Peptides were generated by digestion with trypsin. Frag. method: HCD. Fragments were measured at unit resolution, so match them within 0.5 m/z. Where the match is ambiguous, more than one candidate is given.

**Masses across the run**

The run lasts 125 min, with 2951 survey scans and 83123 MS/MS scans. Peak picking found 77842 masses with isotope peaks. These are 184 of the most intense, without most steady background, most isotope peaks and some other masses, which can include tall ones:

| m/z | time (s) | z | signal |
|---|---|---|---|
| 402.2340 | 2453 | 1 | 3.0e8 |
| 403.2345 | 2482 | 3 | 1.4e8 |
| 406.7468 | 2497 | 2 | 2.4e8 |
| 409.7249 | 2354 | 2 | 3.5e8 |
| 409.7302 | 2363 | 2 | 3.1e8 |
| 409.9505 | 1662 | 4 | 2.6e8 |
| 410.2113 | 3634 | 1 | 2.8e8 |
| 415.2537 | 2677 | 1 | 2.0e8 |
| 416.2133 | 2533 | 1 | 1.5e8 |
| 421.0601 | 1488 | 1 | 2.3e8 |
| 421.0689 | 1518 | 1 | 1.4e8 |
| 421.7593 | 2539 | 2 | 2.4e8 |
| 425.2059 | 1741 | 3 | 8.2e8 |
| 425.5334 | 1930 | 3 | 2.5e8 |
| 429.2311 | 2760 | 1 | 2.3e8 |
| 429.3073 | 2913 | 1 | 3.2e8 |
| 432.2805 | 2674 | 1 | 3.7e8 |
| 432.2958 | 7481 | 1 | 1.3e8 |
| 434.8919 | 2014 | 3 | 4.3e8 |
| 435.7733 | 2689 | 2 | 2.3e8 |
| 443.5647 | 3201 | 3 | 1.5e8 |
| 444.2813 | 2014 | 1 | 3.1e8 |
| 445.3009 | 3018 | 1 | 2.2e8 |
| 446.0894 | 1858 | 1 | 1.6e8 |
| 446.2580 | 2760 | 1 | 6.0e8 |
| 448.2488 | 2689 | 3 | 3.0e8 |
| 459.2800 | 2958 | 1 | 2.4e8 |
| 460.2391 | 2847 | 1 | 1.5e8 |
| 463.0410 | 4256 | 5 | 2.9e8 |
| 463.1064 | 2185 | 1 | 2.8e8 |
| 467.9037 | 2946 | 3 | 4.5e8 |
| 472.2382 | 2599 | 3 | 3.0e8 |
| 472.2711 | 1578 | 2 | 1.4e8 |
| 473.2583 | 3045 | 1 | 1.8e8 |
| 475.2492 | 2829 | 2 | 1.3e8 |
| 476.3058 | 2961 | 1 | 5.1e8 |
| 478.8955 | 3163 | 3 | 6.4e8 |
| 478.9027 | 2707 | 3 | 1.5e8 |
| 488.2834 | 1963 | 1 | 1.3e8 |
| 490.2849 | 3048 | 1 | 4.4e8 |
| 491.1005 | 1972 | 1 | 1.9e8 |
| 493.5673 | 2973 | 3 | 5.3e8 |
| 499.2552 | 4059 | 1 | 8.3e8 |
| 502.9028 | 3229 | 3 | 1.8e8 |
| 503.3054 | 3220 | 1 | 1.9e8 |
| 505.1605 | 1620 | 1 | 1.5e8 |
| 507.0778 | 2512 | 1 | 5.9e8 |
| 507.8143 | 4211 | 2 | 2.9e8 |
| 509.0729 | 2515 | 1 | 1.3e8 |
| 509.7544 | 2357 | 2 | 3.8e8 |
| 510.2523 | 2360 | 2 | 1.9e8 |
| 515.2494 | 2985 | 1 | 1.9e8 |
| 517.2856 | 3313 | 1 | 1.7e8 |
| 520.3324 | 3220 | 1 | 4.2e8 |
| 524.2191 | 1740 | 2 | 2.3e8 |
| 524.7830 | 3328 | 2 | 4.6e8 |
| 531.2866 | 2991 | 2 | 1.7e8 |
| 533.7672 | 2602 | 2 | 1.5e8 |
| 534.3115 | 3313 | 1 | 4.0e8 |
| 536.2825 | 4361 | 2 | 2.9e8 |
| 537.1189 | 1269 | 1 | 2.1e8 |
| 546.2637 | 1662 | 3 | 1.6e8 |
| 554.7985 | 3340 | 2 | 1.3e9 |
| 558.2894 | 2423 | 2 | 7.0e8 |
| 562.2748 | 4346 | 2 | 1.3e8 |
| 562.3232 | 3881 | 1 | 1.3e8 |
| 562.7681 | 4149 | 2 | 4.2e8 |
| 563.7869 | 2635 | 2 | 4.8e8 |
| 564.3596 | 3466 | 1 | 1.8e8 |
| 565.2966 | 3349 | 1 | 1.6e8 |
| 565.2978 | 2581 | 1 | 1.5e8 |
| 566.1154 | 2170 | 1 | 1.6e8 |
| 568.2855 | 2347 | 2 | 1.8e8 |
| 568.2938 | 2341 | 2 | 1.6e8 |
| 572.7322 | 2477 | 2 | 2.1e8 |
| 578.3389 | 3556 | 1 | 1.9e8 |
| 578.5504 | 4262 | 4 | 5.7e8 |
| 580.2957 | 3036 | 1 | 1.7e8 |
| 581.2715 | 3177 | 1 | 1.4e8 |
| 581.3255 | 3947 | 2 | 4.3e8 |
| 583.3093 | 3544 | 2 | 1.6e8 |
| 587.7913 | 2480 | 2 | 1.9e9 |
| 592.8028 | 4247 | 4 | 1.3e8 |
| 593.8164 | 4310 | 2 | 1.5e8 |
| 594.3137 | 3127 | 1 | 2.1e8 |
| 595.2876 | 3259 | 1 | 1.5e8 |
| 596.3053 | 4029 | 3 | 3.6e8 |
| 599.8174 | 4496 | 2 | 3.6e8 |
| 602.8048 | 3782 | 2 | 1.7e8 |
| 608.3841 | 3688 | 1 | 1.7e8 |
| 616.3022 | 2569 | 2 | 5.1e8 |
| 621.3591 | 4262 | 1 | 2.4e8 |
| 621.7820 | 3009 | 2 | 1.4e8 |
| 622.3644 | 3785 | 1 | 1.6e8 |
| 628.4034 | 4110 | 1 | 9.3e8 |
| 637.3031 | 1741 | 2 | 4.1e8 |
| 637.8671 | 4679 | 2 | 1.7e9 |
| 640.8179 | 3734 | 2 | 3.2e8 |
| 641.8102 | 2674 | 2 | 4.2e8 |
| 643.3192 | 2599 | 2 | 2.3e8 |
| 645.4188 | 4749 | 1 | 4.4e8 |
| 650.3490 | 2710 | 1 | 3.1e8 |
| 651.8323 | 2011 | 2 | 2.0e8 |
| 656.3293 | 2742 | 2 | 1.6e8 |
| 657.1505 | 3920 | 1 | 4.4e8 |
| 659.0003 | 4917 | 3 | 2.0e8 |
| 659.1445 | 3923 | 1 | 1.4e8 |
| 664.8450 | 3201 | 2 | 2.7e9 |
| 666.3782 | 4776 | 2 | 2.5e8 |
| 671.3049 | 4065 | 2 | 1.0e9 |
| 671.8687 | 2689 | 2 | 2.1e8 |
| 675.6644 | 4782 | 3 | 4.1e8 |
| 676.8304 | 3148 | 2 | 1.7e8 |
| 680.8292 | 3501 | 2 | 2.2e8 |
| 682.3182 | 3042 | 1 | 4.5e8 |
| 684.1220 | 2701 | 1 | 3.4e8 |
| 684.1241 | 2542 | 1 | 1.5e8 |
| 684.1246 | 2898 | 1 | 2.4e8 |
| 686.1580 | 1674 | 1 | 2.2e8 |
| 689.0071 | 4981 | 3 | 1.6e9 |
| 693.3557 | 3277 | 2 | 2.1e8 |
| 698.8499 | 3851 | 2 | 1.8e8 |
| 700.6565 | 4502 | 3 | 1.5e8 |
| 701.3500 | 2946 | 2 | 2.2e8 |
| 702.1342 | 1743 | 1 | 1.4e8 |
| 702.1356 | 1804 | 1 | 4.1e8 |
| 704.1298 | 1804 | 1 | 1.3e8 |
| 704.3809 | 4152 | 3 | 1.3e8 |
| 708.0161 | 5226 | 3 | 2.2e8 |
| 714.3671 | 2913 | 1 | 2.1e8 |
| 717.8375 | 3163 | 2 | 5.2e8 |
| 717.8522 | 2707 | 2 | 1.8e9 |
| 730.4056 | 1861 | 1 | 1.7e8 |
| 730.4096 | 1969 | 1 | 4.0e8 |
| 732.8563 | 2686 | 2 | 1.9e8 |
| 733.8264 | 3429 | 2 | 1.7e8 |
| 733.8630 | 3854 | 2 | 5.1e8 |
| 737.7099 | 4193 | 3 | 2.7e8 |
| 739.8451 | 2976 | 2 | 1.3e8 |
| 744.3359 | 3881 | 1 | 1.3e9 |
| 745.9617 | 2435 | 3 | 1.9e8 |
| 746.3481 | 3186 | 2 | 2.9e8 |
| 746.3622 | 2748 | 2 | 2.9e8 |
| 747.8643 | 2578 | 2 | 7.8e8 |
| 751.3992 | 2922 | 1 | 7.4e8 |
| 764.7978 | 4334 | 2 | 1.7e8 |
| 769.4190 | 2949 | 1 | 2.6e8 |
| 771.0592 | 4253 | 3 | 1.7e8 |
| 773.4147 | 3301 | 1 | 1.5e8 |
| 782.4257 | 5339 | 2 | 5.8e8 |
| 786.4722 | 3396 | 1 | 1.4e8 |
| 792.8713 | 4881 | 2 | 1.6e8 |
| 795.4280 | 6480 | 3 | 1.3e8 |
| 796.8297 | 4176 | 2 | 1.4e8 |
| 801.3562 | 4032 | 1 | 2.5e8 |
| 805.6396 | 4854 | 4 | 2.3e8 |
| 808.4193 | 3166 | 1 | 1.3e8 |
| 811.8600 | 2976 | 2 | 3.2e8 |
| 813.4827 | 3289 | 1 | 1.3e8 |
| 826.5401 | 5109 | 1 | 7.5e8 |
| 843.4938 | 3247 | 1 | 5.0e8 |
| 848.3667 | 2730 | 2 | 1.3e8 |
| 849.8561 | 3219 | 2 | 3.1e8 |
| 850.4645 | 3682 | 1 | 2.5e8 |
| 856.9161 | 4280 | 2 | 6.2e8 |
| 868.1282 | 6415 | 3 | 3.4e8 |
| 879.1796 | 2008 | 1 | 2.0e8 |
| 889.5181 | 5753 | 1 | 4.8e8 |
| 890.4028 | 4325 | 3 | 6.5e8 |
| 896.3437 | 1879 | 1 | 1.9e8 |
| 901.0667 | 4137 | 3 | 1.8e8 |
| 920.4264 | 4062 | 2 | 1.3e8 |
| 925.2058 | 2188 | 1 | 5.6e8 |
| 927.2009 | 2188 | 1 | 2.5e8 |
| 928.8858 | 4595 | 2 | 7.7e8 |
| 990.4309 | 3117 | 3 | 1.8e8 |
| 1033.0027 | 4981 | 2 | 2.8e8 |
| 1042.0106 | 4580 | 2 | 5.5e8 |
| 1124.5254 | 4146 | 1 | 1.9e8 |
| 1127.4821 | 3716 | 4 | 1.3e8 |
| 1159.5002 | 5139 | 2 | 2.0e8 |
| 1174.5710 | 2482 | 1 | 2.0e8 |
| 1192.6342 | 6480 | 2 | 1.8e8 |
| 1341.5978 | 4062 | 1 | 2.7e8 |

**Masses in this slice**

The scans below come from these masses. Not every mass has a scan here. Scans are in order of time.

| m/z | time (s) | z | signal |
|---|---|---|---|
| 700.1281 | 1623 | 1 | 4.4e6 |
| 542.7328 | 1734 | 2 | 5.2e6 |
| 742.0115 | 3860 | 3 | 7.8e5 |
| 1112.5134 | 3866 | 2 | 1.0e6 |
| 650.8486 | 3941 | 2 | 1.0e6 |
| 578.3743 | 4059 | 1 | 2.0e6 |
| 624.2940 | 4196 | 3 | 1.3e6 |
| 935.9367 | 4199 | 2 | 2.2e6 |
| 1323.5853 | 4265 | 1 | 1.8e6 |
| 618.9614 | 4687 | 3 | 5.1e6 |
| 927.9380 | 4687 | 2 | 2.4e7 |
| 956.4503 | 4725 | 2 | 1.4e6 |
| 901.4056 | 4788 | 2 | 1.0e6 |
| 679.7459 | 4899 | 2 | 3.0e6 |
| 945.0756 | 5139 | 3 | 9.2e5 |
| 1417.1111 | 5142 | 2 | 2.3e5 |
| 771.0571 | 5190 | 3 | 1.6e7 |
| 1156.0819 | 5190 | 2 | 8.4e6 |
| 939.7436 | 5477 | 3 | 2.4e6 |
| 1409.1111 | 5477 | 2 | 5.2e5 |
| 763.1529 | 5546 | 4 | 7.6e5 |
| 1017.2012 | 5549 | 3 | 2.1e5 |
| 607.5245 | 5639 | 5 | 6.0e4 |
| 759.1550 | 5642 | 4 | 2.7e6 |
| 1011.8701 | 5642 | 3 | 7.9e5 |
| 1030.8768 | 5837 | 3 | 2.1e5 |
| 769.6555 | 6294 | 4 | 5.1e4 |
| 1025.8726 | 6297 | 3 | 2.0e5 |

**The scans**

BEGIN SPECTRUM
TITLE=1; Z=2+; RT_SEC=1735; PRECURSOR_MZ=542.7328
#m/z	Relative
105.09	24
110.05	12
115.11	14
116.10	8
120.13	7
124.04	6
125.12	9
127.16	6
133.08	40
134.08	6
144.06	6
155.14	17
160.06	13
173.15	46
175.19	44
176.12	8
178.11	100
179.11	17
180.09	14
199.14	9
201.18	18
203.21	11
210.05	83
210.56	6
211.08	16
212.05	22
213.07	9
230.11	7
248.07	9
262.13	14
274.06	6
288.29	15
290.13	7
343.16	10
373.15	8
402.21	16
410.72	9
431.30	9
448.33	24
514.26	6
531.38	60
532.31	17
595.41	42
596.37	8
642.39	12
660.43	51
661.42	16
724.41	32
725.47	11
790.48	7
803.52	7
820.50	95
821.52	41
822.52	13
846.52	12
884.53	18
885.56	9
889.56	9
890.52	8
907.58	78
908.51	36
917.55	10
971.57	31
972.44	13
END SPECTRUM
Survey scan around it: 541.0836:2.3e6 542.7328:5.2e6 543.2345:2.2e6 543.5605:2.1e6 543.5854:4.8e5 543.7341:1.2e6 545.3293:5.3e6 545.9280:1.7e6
Match: LSC(cam)EM(ox)C(cam)IR
Reliability: secure, 99%
Could also be: n/a
Fragment assignments: 173.15 = a2, 175.19 = y1, 201.18 = b2, 288.29 = y2, 343.16 = b3-H2O, 431.30 = y3-NH3, 448.33 = y3, 595.41 = y4, 596.37 = y4 isotope, 724.41 = y5, 725.47 = y5 isotope, 884.53 = y6, 885.56 = y6 isotope, 971.57 = y7, 972.44 = y7 isotope

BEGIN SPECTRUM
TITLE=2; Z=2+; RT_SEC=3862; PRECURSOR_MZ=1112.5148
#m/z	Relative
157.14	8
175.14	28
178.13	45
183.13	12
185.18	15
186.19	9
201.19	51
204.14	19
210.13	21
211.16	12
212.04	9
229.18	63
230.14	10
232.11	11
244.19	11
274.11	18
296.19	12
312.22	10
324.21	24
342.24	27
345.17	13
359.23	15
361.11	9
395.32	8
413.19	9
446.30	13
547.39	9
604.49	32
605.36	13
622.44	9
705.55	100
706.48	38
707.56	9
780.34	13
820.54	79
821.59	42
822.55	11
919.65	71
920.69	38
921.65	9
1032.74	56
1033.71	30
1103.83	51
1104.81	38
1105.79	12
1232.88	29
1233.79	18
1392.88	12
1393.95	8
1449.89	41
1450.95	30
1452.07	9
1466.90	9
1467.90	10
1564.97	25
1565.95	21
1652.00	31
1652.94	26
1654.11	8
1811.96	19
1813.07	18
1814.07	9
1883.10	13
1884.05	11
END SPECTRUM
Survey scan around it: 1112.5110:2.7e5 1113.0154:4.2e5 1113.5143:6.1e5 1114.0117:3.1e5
Match: EVIAC(cam)SDGC(cam)EAIVDTGTSAIR
Reliability: secure, 99%
Could also be: n/a
Fragment assignments: 157.14 = y1-H2O, 175.14 = y1, 201.19 = a2, 229.18 = b2, 324.21 = b3-H2O, 342.24 = b3, 359.23 = y3, 395.32 = b4-H2O, 413.19 = b4, 446.30 = y4, 547.39 = y5, 604.49 = y6, 605.36 = y6 isotope, 705.55 = y7, 706.48 = y7 isotope, 820.54 = y8, 821.59 = y8 isotope, 919.65 = y9, 920.69 = y9 isotope, 1032.74 = y10, 1033.71 = y10 isotope, 1232.88 = y12, 1233.79 = y12 isotope, 1392.88 = y13, 1393.95 = y13 isotope, 1449.89 = y14, 1450.95 = y14 isotope, 1564.97 = y15, 1565.95 = y15 isotope, 1652.00 = y16, 1652.94 = y16 isotope, 1811.96 = y17, 1813.07 = y17 isotope, 1883.10 = y18, 1884.05 = y18 isotope

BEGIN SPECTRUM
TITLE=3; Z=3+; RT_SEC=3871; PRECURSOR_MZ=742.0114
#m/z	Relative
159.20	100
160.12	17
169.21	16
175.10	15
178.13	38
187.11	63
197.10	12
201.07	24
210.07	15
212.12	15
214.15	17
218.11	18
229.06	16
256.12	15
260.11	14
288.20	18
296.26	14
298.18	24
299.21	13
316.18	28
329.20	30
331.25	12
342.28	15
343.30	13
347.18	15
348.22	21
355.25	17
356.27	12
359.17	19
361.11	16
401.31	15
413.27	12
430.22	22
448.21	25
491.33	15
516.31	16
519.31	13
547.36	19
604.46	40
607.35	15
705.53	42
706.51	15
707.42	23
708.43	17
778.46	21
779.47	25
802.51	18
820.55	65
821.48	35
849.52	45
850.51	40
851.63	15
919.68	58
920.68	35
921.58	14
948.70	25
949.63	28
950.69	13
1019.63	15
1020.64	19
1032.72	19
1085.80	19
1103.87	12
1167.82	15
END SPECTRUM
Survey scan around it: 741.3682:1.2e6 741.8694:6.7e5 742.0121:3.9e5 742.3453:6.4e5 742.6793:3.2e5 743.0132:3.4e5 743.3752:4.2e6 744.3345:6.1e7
The same neutral mass as scan 2, in a different charge state and at about the same time. Shared peaks include scan 2's b4, y1, y5, y6, y7, y8, y9 and y10.
Match: EVIAC(cam)SDGC(cam)EAIVDTGTSAIR
Reliability: secure, 99%
Could also be: n/a
Fragment assignments: 175.10 = y1, 288.20 = y2, 342.28 = b3, 413.27 = b4, 547.36 = y5, 604.46 = y6, 705.53 = y7, 706.51 = y7 isotope, 820.55 = y8, 821.48 = y8 isotope, 919.68 = y9, 920.68 = y9 isotope, 1032.72 = y10, 1103.87 = y11

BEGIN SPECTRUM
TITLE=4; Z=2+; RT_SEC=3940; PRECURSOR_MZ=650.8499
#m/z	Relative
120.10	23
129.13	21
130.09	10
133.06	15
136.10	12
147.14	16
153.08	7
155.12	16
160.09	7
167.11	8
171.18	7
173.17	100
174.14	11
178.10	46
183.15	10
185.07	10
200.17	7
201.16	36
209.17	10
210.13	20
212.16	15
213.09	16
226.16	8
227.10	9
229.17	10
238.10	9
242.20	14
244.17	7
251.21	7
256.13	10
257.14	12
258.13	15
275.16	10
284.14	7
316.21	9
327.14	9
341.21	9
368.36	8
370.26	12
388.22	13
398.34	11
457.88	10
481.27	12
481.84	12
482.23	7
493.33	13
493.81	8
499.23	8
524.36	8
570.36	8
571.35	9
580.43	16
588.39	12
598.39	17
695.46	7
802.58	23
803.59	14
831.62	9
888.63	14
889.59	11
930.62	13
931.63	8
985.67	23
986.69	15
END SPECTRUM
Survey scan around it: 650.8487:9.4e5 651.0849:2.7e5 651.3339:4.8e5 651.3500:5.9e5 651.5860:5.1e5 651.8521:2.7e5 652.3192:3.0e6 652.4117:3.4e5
Match: SLDPGGWTVIQK
Reliability: secure, 99%
Could also be: n/a
Fragment assignments: 129.13 = y1-H2O, 147.14 = y1, 173.17 = a2, 183.15 = b2-H2O, 201.16 = b2, 257.14 = y2-H2O, 258.13 = y2-NH3, 275.16 = y2, 316.21 = b3, 370.26 = y3-H2O, 388.22 = y3, 493.33 = y9^2+, 499.23 = a6, 570.36 = y5-H2O, 571.35 = y5-NH3, 588.39 = y5, 695.46 = b7-H2O, 831.62 = y7, 888.63 = y8, 985.67 = y9, 986.69 = y9 isotope

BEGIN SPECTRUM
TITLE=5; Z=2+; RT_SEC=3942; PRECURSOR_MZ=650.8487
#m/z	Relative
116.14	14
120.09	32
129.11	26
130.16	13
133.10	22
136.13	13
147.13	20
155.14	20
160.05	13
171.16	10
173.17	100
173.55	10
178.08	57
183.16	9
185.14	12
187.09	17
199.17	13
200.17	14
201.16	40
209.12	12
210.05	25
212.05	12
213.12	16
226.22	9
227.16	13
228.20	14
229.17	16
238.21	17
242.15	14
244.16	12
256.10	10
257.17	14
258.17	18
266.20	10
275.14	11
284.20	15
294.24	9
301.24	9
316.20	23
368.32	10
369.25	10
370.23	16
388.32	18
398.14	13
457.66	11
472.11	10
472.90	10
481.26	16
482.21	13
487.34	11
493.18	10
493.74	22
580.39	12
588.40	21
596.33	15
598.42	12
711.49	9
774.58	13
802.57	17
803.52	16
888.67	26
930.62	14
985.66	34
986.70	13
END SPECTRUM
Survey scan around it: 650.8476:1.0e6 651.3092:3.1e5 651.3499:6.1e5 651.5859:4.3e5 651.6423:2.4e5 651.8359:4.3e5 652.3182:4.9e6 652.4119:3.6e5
The same precursor as scan 4 and at about the same time. Shared peaks include scan 4's b2, b3, y1, y2, y3, y5, y8 and y9.
Match: SLDPGGWTVIQK
Reliability: secure, 99%
Could also be: n/a
Fragment assignments: 129.11 = y1-H2O, 147.13 = y1, 173.17 = a2, 183.16 = b2-H2O, 201.16 = b2, 257.17 = y2-H2O, 258.17 = y2-NH3, 275.14 = y2, 316.20 = b3, 388.32 = y3, 487.34 = y4, 588.40 = y5, 774.58 = y6, 888.67 = y8, 985.66 = y9, 986.70 = y9 isotope

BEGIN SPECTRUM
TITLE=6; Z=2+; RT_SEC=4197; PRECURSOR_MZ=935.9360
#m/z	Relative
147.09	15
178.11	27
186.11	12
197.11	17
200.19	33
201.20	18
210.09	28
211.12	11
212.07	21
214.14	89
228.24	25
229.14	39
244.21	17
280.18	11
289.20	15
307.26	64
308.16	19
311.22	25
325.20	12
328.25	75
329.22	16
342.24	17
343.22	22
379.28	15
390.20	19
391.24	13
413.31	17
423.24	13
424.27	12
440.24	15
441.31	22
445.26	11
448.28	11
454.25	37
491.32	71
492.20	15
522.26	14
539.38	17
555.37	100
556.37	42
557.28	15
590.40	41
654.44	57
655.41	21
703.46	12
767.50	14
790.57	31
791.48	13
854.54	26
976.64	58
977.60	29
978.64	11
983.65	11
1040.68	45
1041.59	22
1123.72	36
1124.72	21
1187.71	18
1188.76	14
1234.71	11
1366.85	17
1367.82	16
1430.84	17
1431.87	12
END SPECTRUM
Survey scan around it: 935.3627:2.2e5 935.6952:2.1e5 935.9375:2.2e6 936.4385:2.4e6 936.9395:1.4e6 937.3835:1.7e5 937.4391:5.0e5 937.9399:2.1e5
Match: VNNLDQFGESIVTM(ox)C(cam)K
Reliability: secure, 99%
Could also be: n/a
Fragment assignments: 147.09 = y1, 186.11 = a2, 197.11 = b2-NH3, 214.14 = b2, 289.20 = y2-H2O, 307.26 = y2, 311.22 = b3-NH3, 328.25 = b3, 413.31 = a4, 423.24 = b4-H2O, 441.31 = b4, 454.25 = y3, 539.38 = b5-NH3, 555.37 = y4, 654.44 = y5, 655.41 = y5 isotope, 767.50 = y6, 854.54 = y7, 983.65 = y8, 1040.68 = y9, 1041.59 = y9 isotope, 1187.71 = y10, 1188.76 = y10 isotope, 1430.84 = y12, 1431.87 = y12 isotope

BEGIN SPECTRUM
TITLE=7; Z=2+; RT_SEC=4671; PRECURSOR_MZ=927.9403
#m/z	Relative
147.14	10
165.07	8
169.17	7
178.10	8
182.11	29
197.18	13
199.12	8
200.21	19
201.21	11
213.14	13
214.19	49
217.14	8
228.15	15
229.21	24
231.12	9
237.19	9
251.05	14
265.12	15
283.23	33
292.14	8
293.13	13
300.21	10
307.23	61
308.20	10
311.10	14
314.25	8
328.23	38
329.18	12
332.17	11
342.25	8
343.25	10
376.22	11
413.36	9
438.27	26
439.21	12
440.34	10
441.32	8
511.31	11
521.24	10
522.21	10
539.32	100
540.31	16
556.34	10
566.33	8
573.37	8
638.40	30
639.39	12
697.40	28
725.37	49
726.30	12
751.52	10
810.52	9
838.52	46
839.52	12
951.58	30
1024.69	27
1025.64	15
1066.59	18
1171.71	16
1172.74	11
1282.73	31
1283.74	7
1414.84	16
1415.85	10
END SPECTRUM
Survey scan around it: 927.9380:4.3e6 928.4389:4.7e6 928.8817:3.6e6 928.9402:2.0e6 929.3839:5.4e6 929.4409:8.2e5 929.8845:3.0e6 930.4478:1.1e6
Relative to scan 6, the neutral mass is about 15.99 Da lighter. Recurring here: scan 6's b2, b3, b4, y1 and y2. Moved by the same mass: that scan's y3 to 438.27, y4 to 539.32, y5 to 638.40, y6 to 751.52, y7 to 838.52.
Match: VNNLDQFGESIVTMC(cam)K
Reliability: secure, 99%
Could also be: n/a
Fragment assignments: 147.14 = y1, 197.18 = b2-NH3, 214.19 = b2, 300.21 = a3, 307.23 = y2, 328.23 = b3, 413.36 = a4, 438.27 = y3, 441.32 = b4, 521.24 = y4-H2O, 539.32 = y4, 540.31 = y4 isotope, 556.34 = b5, 638.40 = y5, 639.39 = y5 isotope, 751.52 = y6, 838.52 = y7, 839.52 = y7 isotope, 1024.69 = y9, 1025.64 = y9 isotope, 1171.71 = y10, 1172.74 = y10 isotope, 1414.84 = y12, 1415.85 = y12 isotope

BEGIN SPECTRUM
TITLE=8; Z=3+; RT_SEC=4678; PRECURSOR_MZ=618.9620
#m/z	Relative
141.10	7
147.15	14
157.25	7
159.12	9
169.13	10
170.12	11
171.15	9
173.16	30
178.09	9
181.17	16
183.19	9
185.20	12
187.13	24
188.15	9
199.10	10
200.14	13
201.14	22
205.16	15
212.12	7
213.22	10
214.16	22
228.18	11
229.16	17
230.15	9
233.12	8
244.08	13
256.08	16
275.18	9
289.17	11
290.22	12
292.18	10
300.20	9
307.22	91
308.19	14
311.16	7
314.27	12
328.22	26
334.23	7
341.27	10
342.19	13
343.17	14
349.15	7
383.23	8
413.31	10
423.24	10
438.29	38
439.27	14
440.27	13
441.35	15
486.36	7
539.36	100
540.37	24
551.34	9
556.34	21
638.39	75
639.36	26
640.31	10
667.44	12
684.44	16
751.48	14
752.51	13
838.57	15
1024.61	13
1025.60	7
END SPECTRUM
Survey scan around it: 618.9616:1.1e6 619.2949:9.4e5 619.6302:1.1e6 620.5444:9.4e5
The same neutral mass as scan 7, in a different charge state and at about the same time. Recurring here: scan 7's y1, y2, y3, y4, y5, y6, y7 and y9.
Match: VNNLDQFGESIVTMC(cam)K
Reliability: secure, 99%
Could also be: n/a
Fragment assignments: 147.15 = y1, 214.16 = b2, 289.17 = y2-H2O, 290.22 = y2-NH3, 300.20 = a3, 307.22 = y2, 311.16 = b3-NH3, 328.22 = b3, 413.31 = a4, 438.29 = y3, 439.27 = y3 isotope, 441.35 = b4, 539.36 = y4, 540.37 = y4 isotope, 556.34 = b5, 638.39 = y5, 639.36 = y5 isotope, 684.44 = b6, 751.48 = y6, 838.57 = y7, 1024.61 = y9, 1025.60 = y9 isotope

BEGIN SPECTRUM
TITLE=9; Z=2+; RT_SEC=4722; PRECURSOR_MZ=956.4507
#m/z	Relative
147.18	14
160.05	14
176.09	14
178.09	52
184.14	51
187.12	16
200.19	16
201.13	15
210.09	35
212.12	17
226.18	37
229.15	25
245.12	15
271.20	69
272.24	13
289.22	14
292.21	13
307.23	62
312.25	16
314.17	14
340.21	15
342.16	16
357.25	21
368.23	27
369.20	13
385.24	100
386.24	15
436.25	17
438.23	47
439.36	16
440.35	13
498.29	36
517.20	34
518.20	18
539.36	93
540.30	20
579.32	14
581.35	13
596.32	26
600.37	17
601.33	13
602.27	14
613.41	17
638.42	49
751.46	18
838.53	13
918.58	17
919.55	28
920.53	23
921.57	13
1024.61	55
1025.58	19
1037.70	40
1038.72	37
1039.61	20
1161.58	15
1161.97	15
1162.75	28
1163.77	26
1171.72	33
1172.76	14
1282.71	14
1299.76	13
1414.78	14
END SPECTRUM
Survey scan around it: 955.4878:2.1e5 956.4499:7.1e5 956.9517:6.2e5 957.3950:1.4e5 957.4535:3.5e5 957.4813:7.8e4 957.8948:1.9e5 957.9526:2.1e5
Relative to scan 7, this peptide measures about 57.02 Da heavier. Recurring here: that scan's y3, y4, y5, y6, y7, y9, y10 and y12. Shifted by that mass: that scan's b2 to 271.20, b3 to 385.24, b4 to 498.29, b5 to 613.41.
Match: (cam)-VNNLDQFGESIVTMC(cam)K
Reliability: favoured, 70%
Could also be: n/a
Fragment assignments: 147.18 = y1, 271.20 = b2, 289.22 = y2-H2O, 307.23 = y2, 357.25 = a3, 368.23 = b3-NH3, 385.24 = b3, 386.24 = b3 isotope, 438.23 = y3, 439.36 = y3 isotope, 498.29 = b4, 539.36 = y4, 540.30 = y4 isotope, 596.32 = b5-NH3, 613.41 = b5, 638.42 = y5, 751.46 = y6, 838.53 = y7, 1024.61 = y9, 1025.58 = y9 isotope, 1161.58 = b10, 1171.72 = y10, 1172.76 = y10 isotope, 1282.71 = y11-NH3, 1299.76 = y11, 1414.78 = y12

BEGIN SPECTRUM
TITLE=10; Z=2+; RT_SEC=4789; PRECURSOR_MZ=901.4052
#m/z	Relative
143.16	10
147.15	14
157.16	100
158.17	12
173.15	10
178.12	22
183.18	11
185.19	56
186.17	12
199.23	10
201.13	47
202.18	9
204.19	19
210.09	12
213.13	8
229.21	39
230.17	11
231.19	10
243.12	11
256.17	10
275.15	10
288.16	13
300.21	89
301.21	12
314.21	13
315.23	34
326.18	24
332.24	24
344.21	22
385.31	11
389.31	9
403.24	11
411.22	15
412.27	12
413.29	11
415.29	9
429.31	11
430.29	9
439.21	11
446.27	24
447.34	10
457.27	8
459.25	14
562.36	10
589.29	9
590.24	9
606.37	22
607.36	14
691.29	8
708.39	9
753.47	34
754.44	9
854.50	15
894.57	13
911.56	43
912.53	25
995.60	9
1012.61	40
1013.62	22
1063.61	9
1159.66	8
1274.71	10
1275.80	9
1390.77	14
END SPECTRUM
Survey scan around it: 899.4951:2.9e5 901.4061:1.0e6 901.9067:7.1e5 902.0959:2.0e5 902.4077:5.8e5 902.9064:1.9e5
Match: AIDLDDFTGTFC(cam)NQGK
Reliability: secure, 99%
Could also be: n/a
Fragment assignments: 147.15 = y1, 157.16 = a2, 185.19 = b2, 204.19 = y2, 300.21 = b3, 314.21 = y3-H2O, 315.23 = y3-NH3, 332.24 = y3, 385.31 = a4, 413.29 = b4, 429.31 = y4-NH3, 446.27 = y4, 589.29 = y5-NH3, 606.37 = y5, 753.47 = y6, 754.44 = y6 isotope, 854.50 = y7, 911.56 = y8, 912.53 = y8 isotope, 1012.61 = y9, 1013.62 = y9 isotope, 1159.66 = y10, 1274.71 = y11, 1275.80 = y11 isotope

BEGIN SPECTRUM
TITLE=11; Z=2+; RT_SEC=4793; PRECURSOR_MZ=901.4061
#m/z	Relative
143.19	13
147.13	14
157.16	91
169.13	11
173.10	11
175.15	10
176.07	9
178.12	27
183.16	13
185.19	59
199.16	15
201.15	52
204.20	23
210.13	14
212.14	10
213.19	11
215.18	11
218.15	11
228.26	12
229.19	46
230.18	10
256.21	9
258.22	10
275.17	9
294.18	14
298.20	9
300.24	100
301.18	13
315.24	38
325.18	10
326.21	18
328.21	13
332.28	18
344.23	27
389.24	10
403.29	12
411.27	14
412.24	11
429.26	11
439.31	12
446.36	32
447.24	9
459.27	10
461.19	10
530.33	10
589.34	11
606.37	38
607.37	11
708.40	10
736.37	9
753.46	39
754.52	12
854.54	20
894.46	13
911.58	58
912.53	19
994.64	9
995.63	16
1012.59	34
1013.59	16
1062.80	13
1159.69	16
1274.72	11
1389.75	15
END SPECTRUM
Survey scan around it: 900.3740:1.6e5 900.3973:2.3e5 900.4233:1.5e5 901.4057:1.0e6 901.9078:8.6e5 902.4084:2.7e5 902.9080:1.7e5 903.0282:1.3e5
The same precursor as scan 10 and at about the same time. Recurring here: scan 10's y4, y5, y6, y7, y8, y9, y10 and y11.
Match: AIDLDDFTGTFC(cam)NQGK
Reliability: secure, 99%
Could also be: n/a
Fragment assignments: 147.13 = y1, 157.16 = a2, 185.19 = b2, 204.20 = y2, 300.24 = b3, 315.24 = y3-NH3, 332.28 = y3, 446.36 = y4, 447.24 = y4 isotope, 589.34 = y5-NH3, 606.37 = y5, 607.37 = y5 isotope, 753.46 = y6, 754.52 = y6 isotope, 854.54 = y7, 894.46 = y8-NH3, 911.58 = y8, 912.53 = y8 isotope, 1012.59 = y9, 1013.59 = y9 isotope, 1159.69 = y10, 1274.72 = y11, 1389.75 = y12

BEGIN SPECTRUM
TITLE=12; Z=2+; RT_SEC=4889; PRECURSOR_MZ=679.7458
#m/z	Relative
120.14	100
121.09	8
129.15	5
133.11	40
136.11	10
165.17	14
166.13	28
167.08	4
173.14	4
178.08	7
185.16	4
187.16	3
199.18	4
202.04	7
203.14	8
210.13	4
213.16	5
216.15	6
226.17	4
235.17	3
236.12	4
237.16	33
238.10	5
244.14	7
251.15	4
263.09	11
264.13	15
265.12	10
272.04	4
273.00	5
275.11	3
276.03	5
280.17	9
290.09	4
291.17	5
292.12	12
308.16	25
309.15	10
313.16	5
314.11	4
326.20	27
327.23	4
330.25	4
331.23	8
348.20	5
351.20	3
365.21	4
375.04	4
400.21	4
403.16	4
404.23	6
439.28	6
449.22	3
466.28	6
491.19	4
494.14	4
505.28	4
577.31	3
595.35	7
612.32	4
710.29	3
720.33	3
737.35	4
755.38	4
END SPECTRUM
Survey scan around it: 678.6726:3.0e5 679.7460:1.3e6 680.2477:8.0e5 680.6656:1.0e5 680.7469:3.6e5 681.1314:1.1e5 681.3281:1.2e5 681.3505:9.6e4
Match: TYSNEC(cam)MFC(cam)F
Reliability: secure, 99%
Could also be: n/a
Fragment assignments: 120.14 = immonium F, 136.11 = immonium Y, 166.13 = y1, 237.16 = a2, 308.16 = y2-H2O, 326.20 = y2, 449.22 = b4-NH3, 466.28 = b4, 577.31 = b5-H2O, 595.35 = b5, 737.35 = b6-H2O, 755.38 = b6

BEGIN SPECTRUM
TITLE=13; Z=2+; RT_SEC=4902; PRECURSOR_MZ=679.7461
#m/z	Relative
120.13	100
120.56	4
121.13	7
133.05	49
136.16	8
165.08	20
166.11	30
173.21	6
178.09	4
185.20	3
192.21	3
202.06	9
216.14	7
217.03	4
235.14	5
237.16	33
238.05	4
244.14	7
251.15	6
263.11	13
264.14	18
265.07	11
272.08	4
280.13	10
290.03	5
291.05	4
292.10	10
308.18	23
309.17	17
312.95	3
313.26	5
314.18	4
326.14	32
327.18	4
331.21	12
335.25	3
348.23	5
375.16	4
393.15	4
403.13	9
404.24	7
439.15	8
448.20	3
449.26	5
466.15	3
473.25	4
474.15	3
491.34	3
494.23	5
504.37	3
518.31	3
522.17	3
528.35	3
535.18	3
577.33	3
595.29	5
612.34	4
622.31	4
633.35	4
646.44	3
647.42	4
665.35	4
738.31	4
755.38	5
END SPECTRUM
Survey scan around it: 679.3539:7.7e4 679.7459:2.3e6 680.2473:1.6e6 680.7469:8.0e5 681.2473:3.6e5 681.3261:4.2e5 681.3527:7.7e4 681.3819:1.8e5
The same precursor as scan 12 and at about the same time. The peaks in common include that scan's b4, b5, b6, y1 and y2.
Match: TYSNEC(cam)MFC(cam)F
Reliability: secure, 99%
Could also be: n/a
Fragment assignments: 120.13 = immonium F, 136.16 = immonium Y, 166.11 = y1, 237.16 = a2, 308.18 = y2-H2O, 326.14 = y2, 448.20 = b4-H2O, 449.26 = b4-NH3, 466.15 = b4, 473.25 = y3, 577.33 = b5-H2O, 595.29 = b5, 738.31 = b6-NH3, 755.38 = b6

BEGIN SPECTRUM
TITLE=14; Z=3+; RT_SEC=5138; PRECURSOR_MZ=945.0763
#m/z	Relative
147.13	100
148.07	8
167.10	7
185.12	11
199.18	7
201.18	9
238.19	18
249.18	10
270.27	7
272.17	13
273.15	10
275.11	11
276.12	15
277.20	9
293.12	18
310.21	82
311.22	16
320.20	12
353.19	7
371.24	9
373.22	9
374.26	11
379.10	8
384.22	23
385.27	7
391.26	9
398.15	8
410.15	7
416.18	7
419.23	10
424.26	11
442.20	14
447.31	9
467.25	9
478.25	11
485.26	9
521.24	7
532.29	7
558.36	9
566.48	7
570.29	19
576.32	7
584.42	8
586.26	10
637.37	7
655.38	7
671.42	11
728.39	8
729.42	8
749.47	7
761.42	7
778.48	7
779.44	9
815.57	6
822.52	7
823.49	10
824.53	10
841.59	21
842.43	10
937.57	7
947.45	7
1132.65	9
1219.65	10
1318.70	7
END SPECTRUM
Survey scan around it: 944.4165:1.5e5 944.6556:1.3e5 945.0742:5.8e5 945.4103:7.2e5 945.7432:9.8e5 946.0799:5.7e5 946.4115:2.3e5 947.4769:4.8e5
Match: ADPSAQTGIC(cam)M(ox)AVEGDNC(cam)VFDGVIYQ
Reliability: probable, 90%
Could also be: n/a
Fragment assignments: 147.13 = y1, 293.12 = y2-NH3, 310.21 = y2, 353.19 = b4-H2O, 371.24 = b4, 424.26 = b5-H2O, 442.20 = b5, 570.29 = b6, 671.42 = b7, 728.39 = b8, 749.47 = y13-H2O^2+, 823.49 = b9-H2O or y7-H2O, 824.53 = b9-NH3 or y7-NH3, 841.59 = y7 or b9, 947.45 = b18^2+, 1219.65 = b12, 1318.70 = b13

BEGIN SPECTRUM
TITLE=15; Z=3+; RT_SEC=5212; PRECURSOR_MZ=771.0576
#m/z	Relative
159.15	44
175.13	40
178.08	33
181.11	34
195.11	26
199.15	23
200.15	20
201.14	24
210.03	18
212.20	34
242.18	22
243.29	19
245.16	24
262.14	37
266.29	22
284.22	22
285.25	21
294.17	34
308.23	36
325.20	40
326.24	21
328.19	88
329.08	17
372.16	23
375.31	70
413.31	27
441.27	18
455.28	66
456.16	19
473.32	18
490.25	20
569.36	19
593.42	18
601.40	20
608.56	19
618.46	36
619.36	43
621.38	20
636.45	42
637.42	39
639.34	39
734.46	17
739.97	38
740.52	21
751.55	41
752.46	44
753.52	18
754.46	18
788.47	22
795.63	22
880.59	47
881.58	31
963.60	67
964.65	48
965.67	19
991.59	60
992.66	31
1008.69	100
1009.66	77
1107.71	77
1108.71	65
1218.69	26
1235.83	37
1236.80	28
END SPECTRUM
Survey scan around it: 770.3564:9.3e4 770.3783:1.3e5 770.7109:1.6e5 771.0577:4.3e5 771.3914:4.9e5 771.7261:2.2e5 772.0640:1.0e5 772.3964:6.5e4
Match: NPLPTLPDDIQVQENFDLSR
Reliability: secure, 99%
Could also be: n/a
Fragment assignments: 175.13 = y1, 195.11 = b2-NH3, 212.20 = b2, 245.16 = y2-NH3, 262.14 = y2, 325.20 = b3, 375.31 = y3, 473.32 = y4-NH3, 490.25 = y4, 608.56 = a6, 618.46 = y10^2+, 636.45 = b6, 734.46 = y6-NH3, 751.55 = y6, 880.59 = y7, 881.58 = y7 isotope, 963.60 = b9, 964.65 = b9 isotope, 1008.69 = y8, 1009.66 = y8 isotope, 1107.71 = y9, 1108.71 = y9 isotope, 1218.69 = y10-NH3, 1235.83 = y10, 1236.80 = y10 isotope

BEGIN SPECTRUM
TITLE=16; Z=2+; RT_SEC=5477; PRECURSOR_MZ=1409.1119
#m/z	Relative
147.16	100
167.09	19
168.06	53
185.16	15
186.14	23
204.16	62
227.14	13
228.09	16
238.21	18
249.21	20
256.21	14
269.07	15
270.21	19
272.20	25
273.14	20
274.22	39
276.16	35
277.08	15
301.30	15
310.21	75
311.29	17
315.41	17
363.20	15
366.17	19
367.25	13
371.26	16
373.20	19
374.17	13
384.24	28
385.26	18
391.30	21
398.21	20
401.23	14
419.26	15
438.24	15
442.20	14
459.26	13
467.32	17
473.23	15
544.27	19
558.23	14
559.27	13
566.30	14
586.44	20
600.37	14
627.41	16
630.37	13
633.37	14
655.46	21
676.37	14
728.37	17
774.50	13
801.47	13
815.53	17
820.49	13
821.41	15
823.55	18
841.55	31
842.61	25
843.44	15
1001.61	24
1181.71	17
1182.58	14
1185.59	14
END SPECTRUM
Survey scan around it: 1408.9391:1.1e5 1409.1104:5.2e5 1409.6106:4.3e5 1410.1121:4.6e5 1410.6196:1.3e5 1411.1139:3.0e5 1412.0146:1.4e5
Relative to scan 14, this peptide measures about 16.00 Da lighter. The peaks in common include that scan's b4, b5, b8, y1 and y2.
Match: ADPSAQTGIC(cam)MAVEGDNC(cam)VFDGVIYQ
Reliability: uncertain, 60%
Could also be: n/a
Fragment assignments: 147.16 = y1, 256.21 = a3, 310.21 = y2, 371.26 = b4, 442.20 = b5, 728.37 = b8, 823.55 = b9-H2O or y7-H2O, 841.55 = y7 or b9, 1001.61 = b10, 1185.59 = b12-H2O

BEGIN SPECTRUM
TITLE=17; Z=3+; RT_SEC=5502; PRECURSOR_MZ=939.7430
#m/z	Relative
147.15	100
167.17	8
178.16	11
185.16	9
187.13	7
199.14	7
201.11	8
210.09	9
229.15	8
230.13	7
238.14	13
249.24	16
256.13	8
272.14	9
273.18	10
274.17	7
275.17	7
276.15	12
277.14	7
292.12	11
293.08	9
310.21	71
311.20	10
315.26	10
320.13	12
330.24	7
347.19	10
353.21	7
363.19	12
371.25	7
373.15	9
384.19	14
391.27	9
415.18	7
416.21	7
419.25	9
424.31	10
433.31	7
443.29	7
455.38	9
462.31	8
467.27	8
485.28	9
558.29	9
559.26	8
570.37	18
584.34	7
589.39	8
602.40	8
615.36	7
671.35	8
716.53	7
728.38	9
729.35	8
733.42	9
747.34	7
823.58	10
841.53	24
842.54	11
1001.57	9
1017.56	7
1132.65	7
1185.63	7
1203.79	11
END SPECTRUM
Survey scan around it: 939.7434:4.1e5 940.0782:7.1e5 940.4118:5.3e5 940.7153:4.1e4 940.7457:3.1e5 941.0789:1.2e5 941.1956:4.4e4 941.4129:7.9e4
Relative to scan 14, this peptide measures about 16.00 Da lighter. Recurring here: scan 14's b4, b6, b7, b8, y1 and y2.
Match: ADPSAQTGIC(cam)MAVEGDNC(cam)VFDGVIYQ
Reliability: probable, 90%
Could also be: n/a
Fragment assignments: 147.15 = y1, 187.13 = b2, 256.13 = a3, 310.21 = y2, 353.21 = b4-H2O, 371.25 = b4, 424.31 = b5-H2O, 570.37 = b6, 602.40 = b12^2+, 671.35 = b7, 716.53 = b14^2+, 728.38 = b8, 823.58 = b9-H2O or y7-H2O, 841.53 = y7 or b9, 1001.57 = b10, 1132.65 = b11, 1185.63 = b12-H2O

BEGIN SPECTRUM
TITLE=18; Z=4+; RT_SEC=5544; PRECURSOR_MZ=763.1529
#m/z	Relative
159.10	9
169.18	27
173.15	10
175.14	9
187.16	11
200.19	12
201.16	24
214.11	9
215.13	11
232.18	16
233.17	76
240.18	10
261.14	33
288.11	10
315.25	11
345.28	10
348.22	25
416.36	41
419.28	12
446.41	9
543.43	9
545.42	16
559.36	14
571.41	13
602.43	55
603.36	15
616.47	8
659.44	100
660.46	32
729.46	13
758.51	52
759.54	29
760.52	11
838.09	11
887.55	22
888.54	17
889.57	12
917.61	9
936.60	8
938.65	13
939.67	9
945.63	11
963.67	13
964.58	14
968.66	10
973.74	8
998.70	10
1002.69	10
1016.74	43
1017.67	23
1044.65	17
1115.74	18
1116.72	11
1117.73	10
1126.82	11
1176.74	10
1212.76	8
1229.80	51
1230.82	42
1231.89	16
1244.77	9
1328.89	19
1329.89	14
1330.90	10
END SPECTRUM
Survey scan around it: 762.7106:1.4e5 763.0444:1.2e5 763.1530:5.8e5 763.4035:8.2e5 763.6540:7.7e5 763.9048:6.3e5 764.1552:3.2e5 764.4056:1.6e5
Match: M(ox)LSAEEKASVLSLFAKVNVEEVGGEALGR
Reliability: secure, 99%
Could also be: n/a
Fragment assignments: 175.14 = y1, 232.18 = y2, 233.17 = a2, 261.14 = b2, 345.28 = y3, 348.22 = b3, 416.36 = y4, 419.28 = b4, 545.42 = y5, 559.36 = y16^3+, 602.43 = y6, 603.36 = y6 isotope, 659.44 = y7, 660.46 = y7 isotope, 758.51 = y8, 759.54 = y8 isotope, 838.09 = y16^2+, 887.55 = y9, 963.67 = b9, 1016.74 = y10, 1115.74 = y11, 1116.72 = y11 isotope, 1229.80 = y12, 1230.82 = y12 isotope, 1328.89 = y13, 1329.89 = y13 isotope

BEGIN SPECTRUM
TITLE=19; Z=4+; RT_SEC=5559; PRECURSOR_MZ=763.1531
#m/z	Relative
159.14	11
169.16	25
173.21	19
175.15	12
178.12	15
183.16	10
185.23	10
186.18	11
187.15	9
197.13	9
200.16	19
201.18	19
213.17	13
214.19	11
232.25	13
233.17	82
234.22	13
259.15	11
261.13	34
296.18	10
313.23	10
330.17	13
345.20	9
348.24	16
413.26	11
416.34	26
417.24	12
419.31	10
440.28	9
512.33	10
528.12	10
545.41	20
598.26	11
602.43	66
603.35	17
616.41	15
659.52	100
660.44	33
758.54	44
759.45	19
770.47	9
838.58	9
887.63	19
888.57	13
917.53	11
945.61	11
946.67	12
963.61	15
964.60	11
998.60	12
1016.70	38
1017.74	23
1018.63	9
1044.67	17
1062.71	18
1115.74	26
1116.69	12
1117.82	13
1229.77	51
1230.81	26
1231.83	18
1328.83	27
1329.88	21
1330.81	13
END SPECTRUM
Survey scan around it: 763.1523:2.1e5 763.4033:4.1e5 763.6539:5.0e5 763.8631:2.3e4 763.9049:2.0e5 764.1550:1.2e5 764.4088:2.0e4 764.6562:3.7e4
The same precursor as scan 18 and at about the same time. Recurring here: that scan's y6, y7, y8, y9, y10, y11, y12 and y13.
Match: M(ox)LSAEEKASVLSLFAKVNVEEVGGEALGR
Reliability: secure, 99%
Could also be: n/a
Fragment assignments: 232.25 = y2, 233.17 = a2, 261.13 = b2, 348.24 = b3, 416.34 = y4, 419.31 = b4, 545.41 = y5, 602.43 = y6, 603.35 = y6 isotope, 659.52 = y7, 660.44 = y7 isotope, 758.54 = y8, 759.45 = y8 isotope, 887.63 = y9, 888.57 = y9 isotope, 945.61 = b9-H2O, 963.61 = b9, 964.60 = b9 isotope, 998.60 = y10-H2O, 1016.70 = y10, 1062.71 = b10, 1115.74 = y11, 1116.69 = y11 isotope, 1229.77 = y12, 1230.81 = y12 isotope, 1328.83 = y13, 1329.88 = y13 isotope

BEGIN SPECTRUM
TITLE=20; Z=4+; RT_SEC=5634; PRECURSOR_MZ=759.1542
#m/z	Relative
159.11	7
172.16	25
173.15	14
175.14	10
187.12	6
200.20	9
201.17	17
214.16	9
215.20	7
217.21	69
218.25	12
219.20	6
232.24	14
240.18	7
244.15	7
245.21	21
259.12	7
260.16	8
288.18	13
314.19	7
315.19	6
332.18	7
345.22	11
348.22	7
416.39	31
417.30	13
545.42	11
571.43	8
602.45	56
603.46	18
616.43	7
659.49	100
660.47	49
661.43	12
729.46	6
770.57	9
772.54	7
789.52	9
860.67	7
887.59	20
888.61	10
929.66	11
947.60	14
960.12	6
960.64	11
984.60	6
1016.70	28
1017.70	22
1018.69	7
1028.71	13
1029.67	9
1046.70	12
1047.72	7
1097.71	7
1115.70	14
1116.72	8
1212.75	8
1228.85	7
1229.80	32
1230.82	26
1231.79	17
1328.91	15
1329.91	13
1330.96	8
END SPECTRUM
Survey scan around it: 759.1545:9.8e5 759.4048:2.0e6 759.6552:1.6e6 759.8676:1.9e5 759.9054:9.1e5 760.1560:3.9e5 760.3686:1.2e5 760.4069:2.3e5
Against scan 18, this peptide measures about 15.99 Da lighter. The peaks in common include that scan's y5, y6, y7, y9, y10, y11, y12 and y13. Shifted by that mass: scan 18's b2 to 245.21, b3 to 332.18, b9 to 947.60.
Match: MLSAEEKASVLSLFAKVNVEEVGGEALGR
Reliability: secure, 99%
Could also be: n/a
Fragment assignments: 175.14 = y1, 217.21 = a2, 232.24 = y2, 245.21 = b2, 314.19 = b3-H2O, 332.18 = b3, 345.22 = y3, 416.39 = y4, 545.42 = y5, 602.45 = y6, 603.46 = y6 isotope, 659.49 = y7, 660.47 = y7 isotope, 772.54 = b7-NH3, 789.52 = b7, 860.67 = b8, 887.59 = y9, 888.61 = y9 isotope, 947.60 = b9, 960.12 = b18^2+, 1016.70 = y10, 1017.70 = y10 isotope, 1028.71 = b10-H2O, 1029.67 = b10-H2O isotope, 1046.70 = b10, 1047.72 = b10 isotope, 1097.71 = y11-H2O, 1115.70 = y11, 1116.72 = y11 isotope, 1212.75 = y12-NH3, 1228.85 = b12-H2O, 1229.80 = y12, 1230.82 = y12 isotope, 1328.91 = y13, 1329.91 = y13 isotope

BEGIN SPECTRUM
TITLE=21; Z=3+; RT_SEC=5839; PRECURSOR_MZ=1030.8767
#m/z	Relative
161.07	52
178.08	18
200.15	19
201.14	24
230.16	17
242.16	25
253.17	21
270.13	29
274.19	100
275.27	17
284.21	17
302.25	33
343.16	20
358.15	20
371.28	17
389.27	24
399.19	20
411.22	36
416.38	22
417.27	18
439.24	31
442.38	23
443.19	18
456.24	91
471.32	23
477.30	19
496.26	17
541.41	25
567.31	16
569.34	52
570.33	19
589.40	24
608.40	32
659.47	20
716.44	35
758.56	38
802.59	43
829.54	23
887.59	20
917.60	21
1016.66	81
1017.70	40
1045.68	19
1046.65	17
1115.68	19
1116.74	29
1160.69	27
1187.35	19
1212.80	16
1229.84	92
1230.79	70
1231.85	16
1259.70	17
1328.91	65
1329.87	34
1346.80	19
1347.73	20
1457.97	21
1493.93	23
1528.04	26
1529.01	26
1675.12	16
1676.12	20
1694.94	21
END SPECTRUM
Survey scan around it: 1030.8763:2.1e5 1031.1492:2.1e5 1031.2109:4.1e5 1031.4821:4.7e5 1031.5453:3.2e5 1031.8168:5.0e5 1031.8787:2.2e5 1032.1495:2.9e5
Match: (cam)-MLSAEEKASVLSLFAKVNVEEVGGEALGR
Reliability: outside chance, 35%
Could also be: M(cam)LSAEEKASVLSLFAKVNVEEVGGEALGR [outside chance, 35%]
Fragment assignments (first sequence): 161.07 = a1, 274.19 = a2, 284.21 = b2-H2O, 302.25 = b2, 371.28 = b3-H2O, 389.27 = b3, 416.38 = y4, 442.38 = b4-H2O, 589.40 = b5, 659.47 = y7, 758.56 = y8, 887.59 = y9, 917.60 = b8, 1016.66 = y10, 1017.70 = y10 isotope, 1115.68 = y11, 1187.35 = y23^2+, 1212.80 = y12-NH3, 1229.84 = y12, 1230.79 = y12 isotope, 1328.91 = y13, 1329.87 = y13 isotope, 1528.04 = y15, 1529.01 = y15 isotope, 1675.12 = y16, 1676.12 = y16 isotope

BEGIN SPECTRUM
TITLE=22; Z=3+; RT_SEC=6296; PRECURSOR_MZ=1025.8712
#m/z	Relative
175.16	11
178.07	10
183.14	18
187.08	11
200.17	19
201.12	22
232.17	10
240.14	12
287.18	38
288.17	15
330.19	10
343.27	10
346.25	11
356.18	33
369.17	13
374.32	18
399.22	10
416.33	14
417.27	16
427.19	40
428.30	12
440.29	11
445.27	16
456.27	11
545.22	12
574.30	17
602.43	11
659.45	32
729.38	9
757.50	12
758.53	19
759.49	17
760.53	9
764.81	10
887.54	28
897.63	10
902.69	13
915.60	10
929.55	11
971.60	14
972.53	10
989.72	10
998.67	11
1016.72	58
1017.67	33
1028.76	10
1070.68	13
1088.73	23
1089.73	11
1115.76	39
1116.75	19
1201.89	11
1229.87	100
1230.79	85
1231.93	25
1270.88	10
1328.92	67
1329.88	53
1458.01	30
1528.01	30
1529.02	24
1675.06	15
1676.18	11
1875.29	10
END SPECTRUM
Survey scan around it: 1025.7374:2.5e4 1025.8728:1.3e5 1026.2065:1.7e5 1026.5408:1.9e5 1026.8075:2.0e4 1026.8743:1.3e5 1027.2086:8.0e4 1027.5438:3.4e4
Relative to scan 20, the neutral mass is about 42.00 Da heavier. The peaks in common include that scan's y4, y6, y7, y9, y10, y11, y12 and y13. Moved by the same mass: that scan's b2 to 287.18, b3 to 374.32, b8 to 902.69, b9 to 989.72, b10 to 1088.73.
Match: (ac)-MLSAEEKASVLSLFAKVNVEEVGGEALGR
Reliability: secure, 99%
Could also be: n/a
Fragment assignments: 175.16 = y1, 232.17 = y2, 287.18 = b2, 346.25 = a3, 356.18 = b3-H2O, 374.32 = b3, 416.33 = y4, 445.27 = b4, 545.22 = b10^2+ or y5, 574.30 = b5, 602.43 = y6, 659.45 = y7, 729.38 = y14^2+, 758.53 = y8, 764.81 = y15^2+, 887.54 = y9, 902.69 = b8, 971.60 = b9-H2O, 972.53 = b9-H2O isotope, 989.72 = b9, 998.67 = y10-H2O, 1016.72 = y10, 1017.67 = y10 isotope, 1070.68 = b10-H2O, 1088.73 = b10, 1089.73 = b10 isotope, 1115.76 = y11, 1116.75 = y11 isotope, 1201.89 = b11, 1229.87 = y12, 1230.79 = y12 isotope, 1270.88 = b12-H2O, 1328.92 = y13, 1329.88 = y13 isotope, 1528.01 = y15, 1529.02 = y15 isotope, 1675.06 = y16, 1676.18 = y16 isotope, 1875.29 = y18

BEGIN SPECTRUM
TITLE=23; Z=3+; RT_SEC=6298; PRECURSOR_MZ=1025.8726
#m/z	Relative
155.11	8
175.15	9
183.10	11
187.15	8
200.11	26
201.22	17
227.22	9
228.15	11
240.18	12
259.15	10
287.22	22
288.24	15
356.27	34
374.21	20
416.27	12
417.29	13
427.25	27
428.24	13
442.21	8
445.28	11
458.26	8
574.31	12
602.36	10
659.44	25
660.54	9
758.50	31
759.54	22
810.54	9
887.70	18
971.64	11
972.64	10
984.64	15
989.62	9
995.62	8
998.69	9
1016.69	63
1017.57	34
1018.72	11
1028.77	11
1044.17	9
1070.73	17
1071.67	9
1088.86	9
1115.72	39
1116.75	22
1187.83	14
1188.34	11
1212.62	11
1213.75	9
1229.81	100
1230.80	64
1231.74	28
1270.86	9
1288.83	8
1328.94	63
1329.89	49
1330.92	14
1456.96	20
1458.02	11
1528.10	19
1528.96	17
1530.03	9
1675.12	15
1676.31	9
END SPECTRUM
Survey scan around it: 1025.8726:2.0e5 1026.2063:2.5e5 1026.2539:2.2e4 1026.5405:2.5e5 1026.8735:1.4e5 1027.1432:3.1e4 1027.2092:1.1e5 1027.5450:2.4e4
Same precursor as scan 22 and at about the same time. Shared peaks include that scan's y8, y9, y10, y11, y12, y13, y15 and y16.
Match: (ac)-MLSAEEKASVLSLFAKVNVEEVGGEALGR
Reliability: secure, 99%
Could also be: n/a
Fragment assignments: 175.15 = y1, 287.22 = b2, 356.27 = b3-H2O, 374.21 = b3, 416.27 = y4 or b7^2+, 417.29 = a4, 427.25 = b4-H2O, 445.28 = b4, 574.31 = b5, 602.36 = y6, 659.44 = y7, 660.54 = y7 isotope, 758.50 = y8, 810.54 = b15^2+, 887.70 = y9, 971.64 = b9-H2O, 989.62 = b9, 998.69 = y10-H2O, 1016.69 = y10, 1017.57 = y10 isotope, 1044.17 = y20^2+, 1070.73 = b10-H2O, 1071.67 = b10-H2O isotope, 1088.86 = b10, 1115.72 = y11, 1116.75 = y11 isotope, 1229.81 = y12, 1230.80 = y12 isotope, 1270.86 = b12-H2O, 1288.83 = b12, 1328.94 = y13, 1329.89 = y13 isotope, 1456.96 = y14, 1458.02 = y14 isotope, 1528.10 = y15, 1528.96 = y15 isotope, 1675.12 = y16, 1676.31 = y16 isotope

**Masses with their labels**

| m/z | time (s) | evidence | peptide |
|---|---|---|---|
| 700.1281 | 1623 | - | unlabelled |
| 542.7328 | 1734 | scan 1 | LSC(cam)EM(ox)C(cam)IR |
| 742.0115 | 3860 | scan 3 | EVIAC(cam)SDGC(cam)EAIVDTGTSAIR |
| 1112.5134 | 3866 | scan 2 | EVIAC(cam)SDGC(cam)EAIVDTGTSAIR |
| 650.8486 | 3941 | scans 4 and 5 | SLDPGGWTVIQK |
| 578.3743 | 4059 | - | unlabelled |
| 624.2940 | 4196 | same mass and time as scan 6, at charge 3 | VNNLDQFGESIVTM(ox)C(cam)K |
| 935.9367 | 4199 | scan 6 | VNNLDQFGESIVTM(ox)C(cam)K |
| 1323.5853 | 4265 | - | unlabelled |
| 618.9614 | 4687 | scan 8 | VNNLDQFGESIVTMC(cam)K |
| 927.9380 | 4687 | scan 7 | VNNLDQFGESIVTMC(cam)K |
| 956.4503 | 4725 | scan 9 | (cam)-VNNLDQFGESIVTMC(cam)K (uncertain) |
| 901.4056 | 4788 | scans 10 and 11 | AIDLDDFTGTFC(cam)NQGK |
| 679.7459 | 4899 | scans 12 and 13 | TYSNEC(cam)MFC(cam)F |
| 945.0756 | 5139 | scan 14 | ADPSAQTGIC(cam)M(ox)AVEGDNC(cam)VFDGVIYQ |
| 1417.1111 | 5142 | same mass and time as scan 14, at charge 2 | ADPSAQTGIC(cam)M(ox)AVEGDNC(cam)VFDGVIYQ |
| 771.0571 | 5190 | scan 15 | NPLPTLPDDIQVQENFDLSR |
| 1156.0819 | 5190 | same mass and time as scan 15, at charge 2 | NPLPTLPDDIQVQENFDLSR |
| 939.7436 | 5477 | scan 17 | ADPSAQTGIC(cam)MAVEGDNC(cam)VFDGVIYQ |
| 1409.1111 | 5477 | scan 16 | ADPSAQTGIC(cam)MAVEGDNC(cam)VFDGVIYQ (uncertain) |
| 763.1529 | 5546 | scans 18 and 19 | M(ox)LSAEEKASVLSLFAKVNVEEVGGEALGR |
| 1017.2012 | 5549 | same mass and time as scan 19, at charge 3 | M(ox)LSAEEKASVLSLFAKVNVEEVGGEALGR |
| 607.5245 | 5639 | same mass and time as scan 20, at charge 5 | MLSAEEKASVLSLFAKVNVEEVGGEALGR |
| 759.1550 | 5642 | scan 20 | MLSAEEKASVLSLFAKVNVEEVGGEALGR |
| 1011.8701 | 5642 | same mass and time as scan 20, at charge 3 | MLSAEEKASVLSLFAKVNVEEVGGEALGR |
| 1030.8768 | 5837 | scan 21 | (cam)-MLSAEEKASVLSLFAKVNVEEVGGEALGR (only a guess) |
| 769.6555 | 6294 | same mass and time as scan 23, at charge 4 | (ac)-MLSAEEKASVLSLFAKVNVEEVGGEALGR |
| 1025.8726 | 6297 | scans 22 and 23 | (ac)-MLSAEEKASVLSLFAKVNVEEVGGEALGR |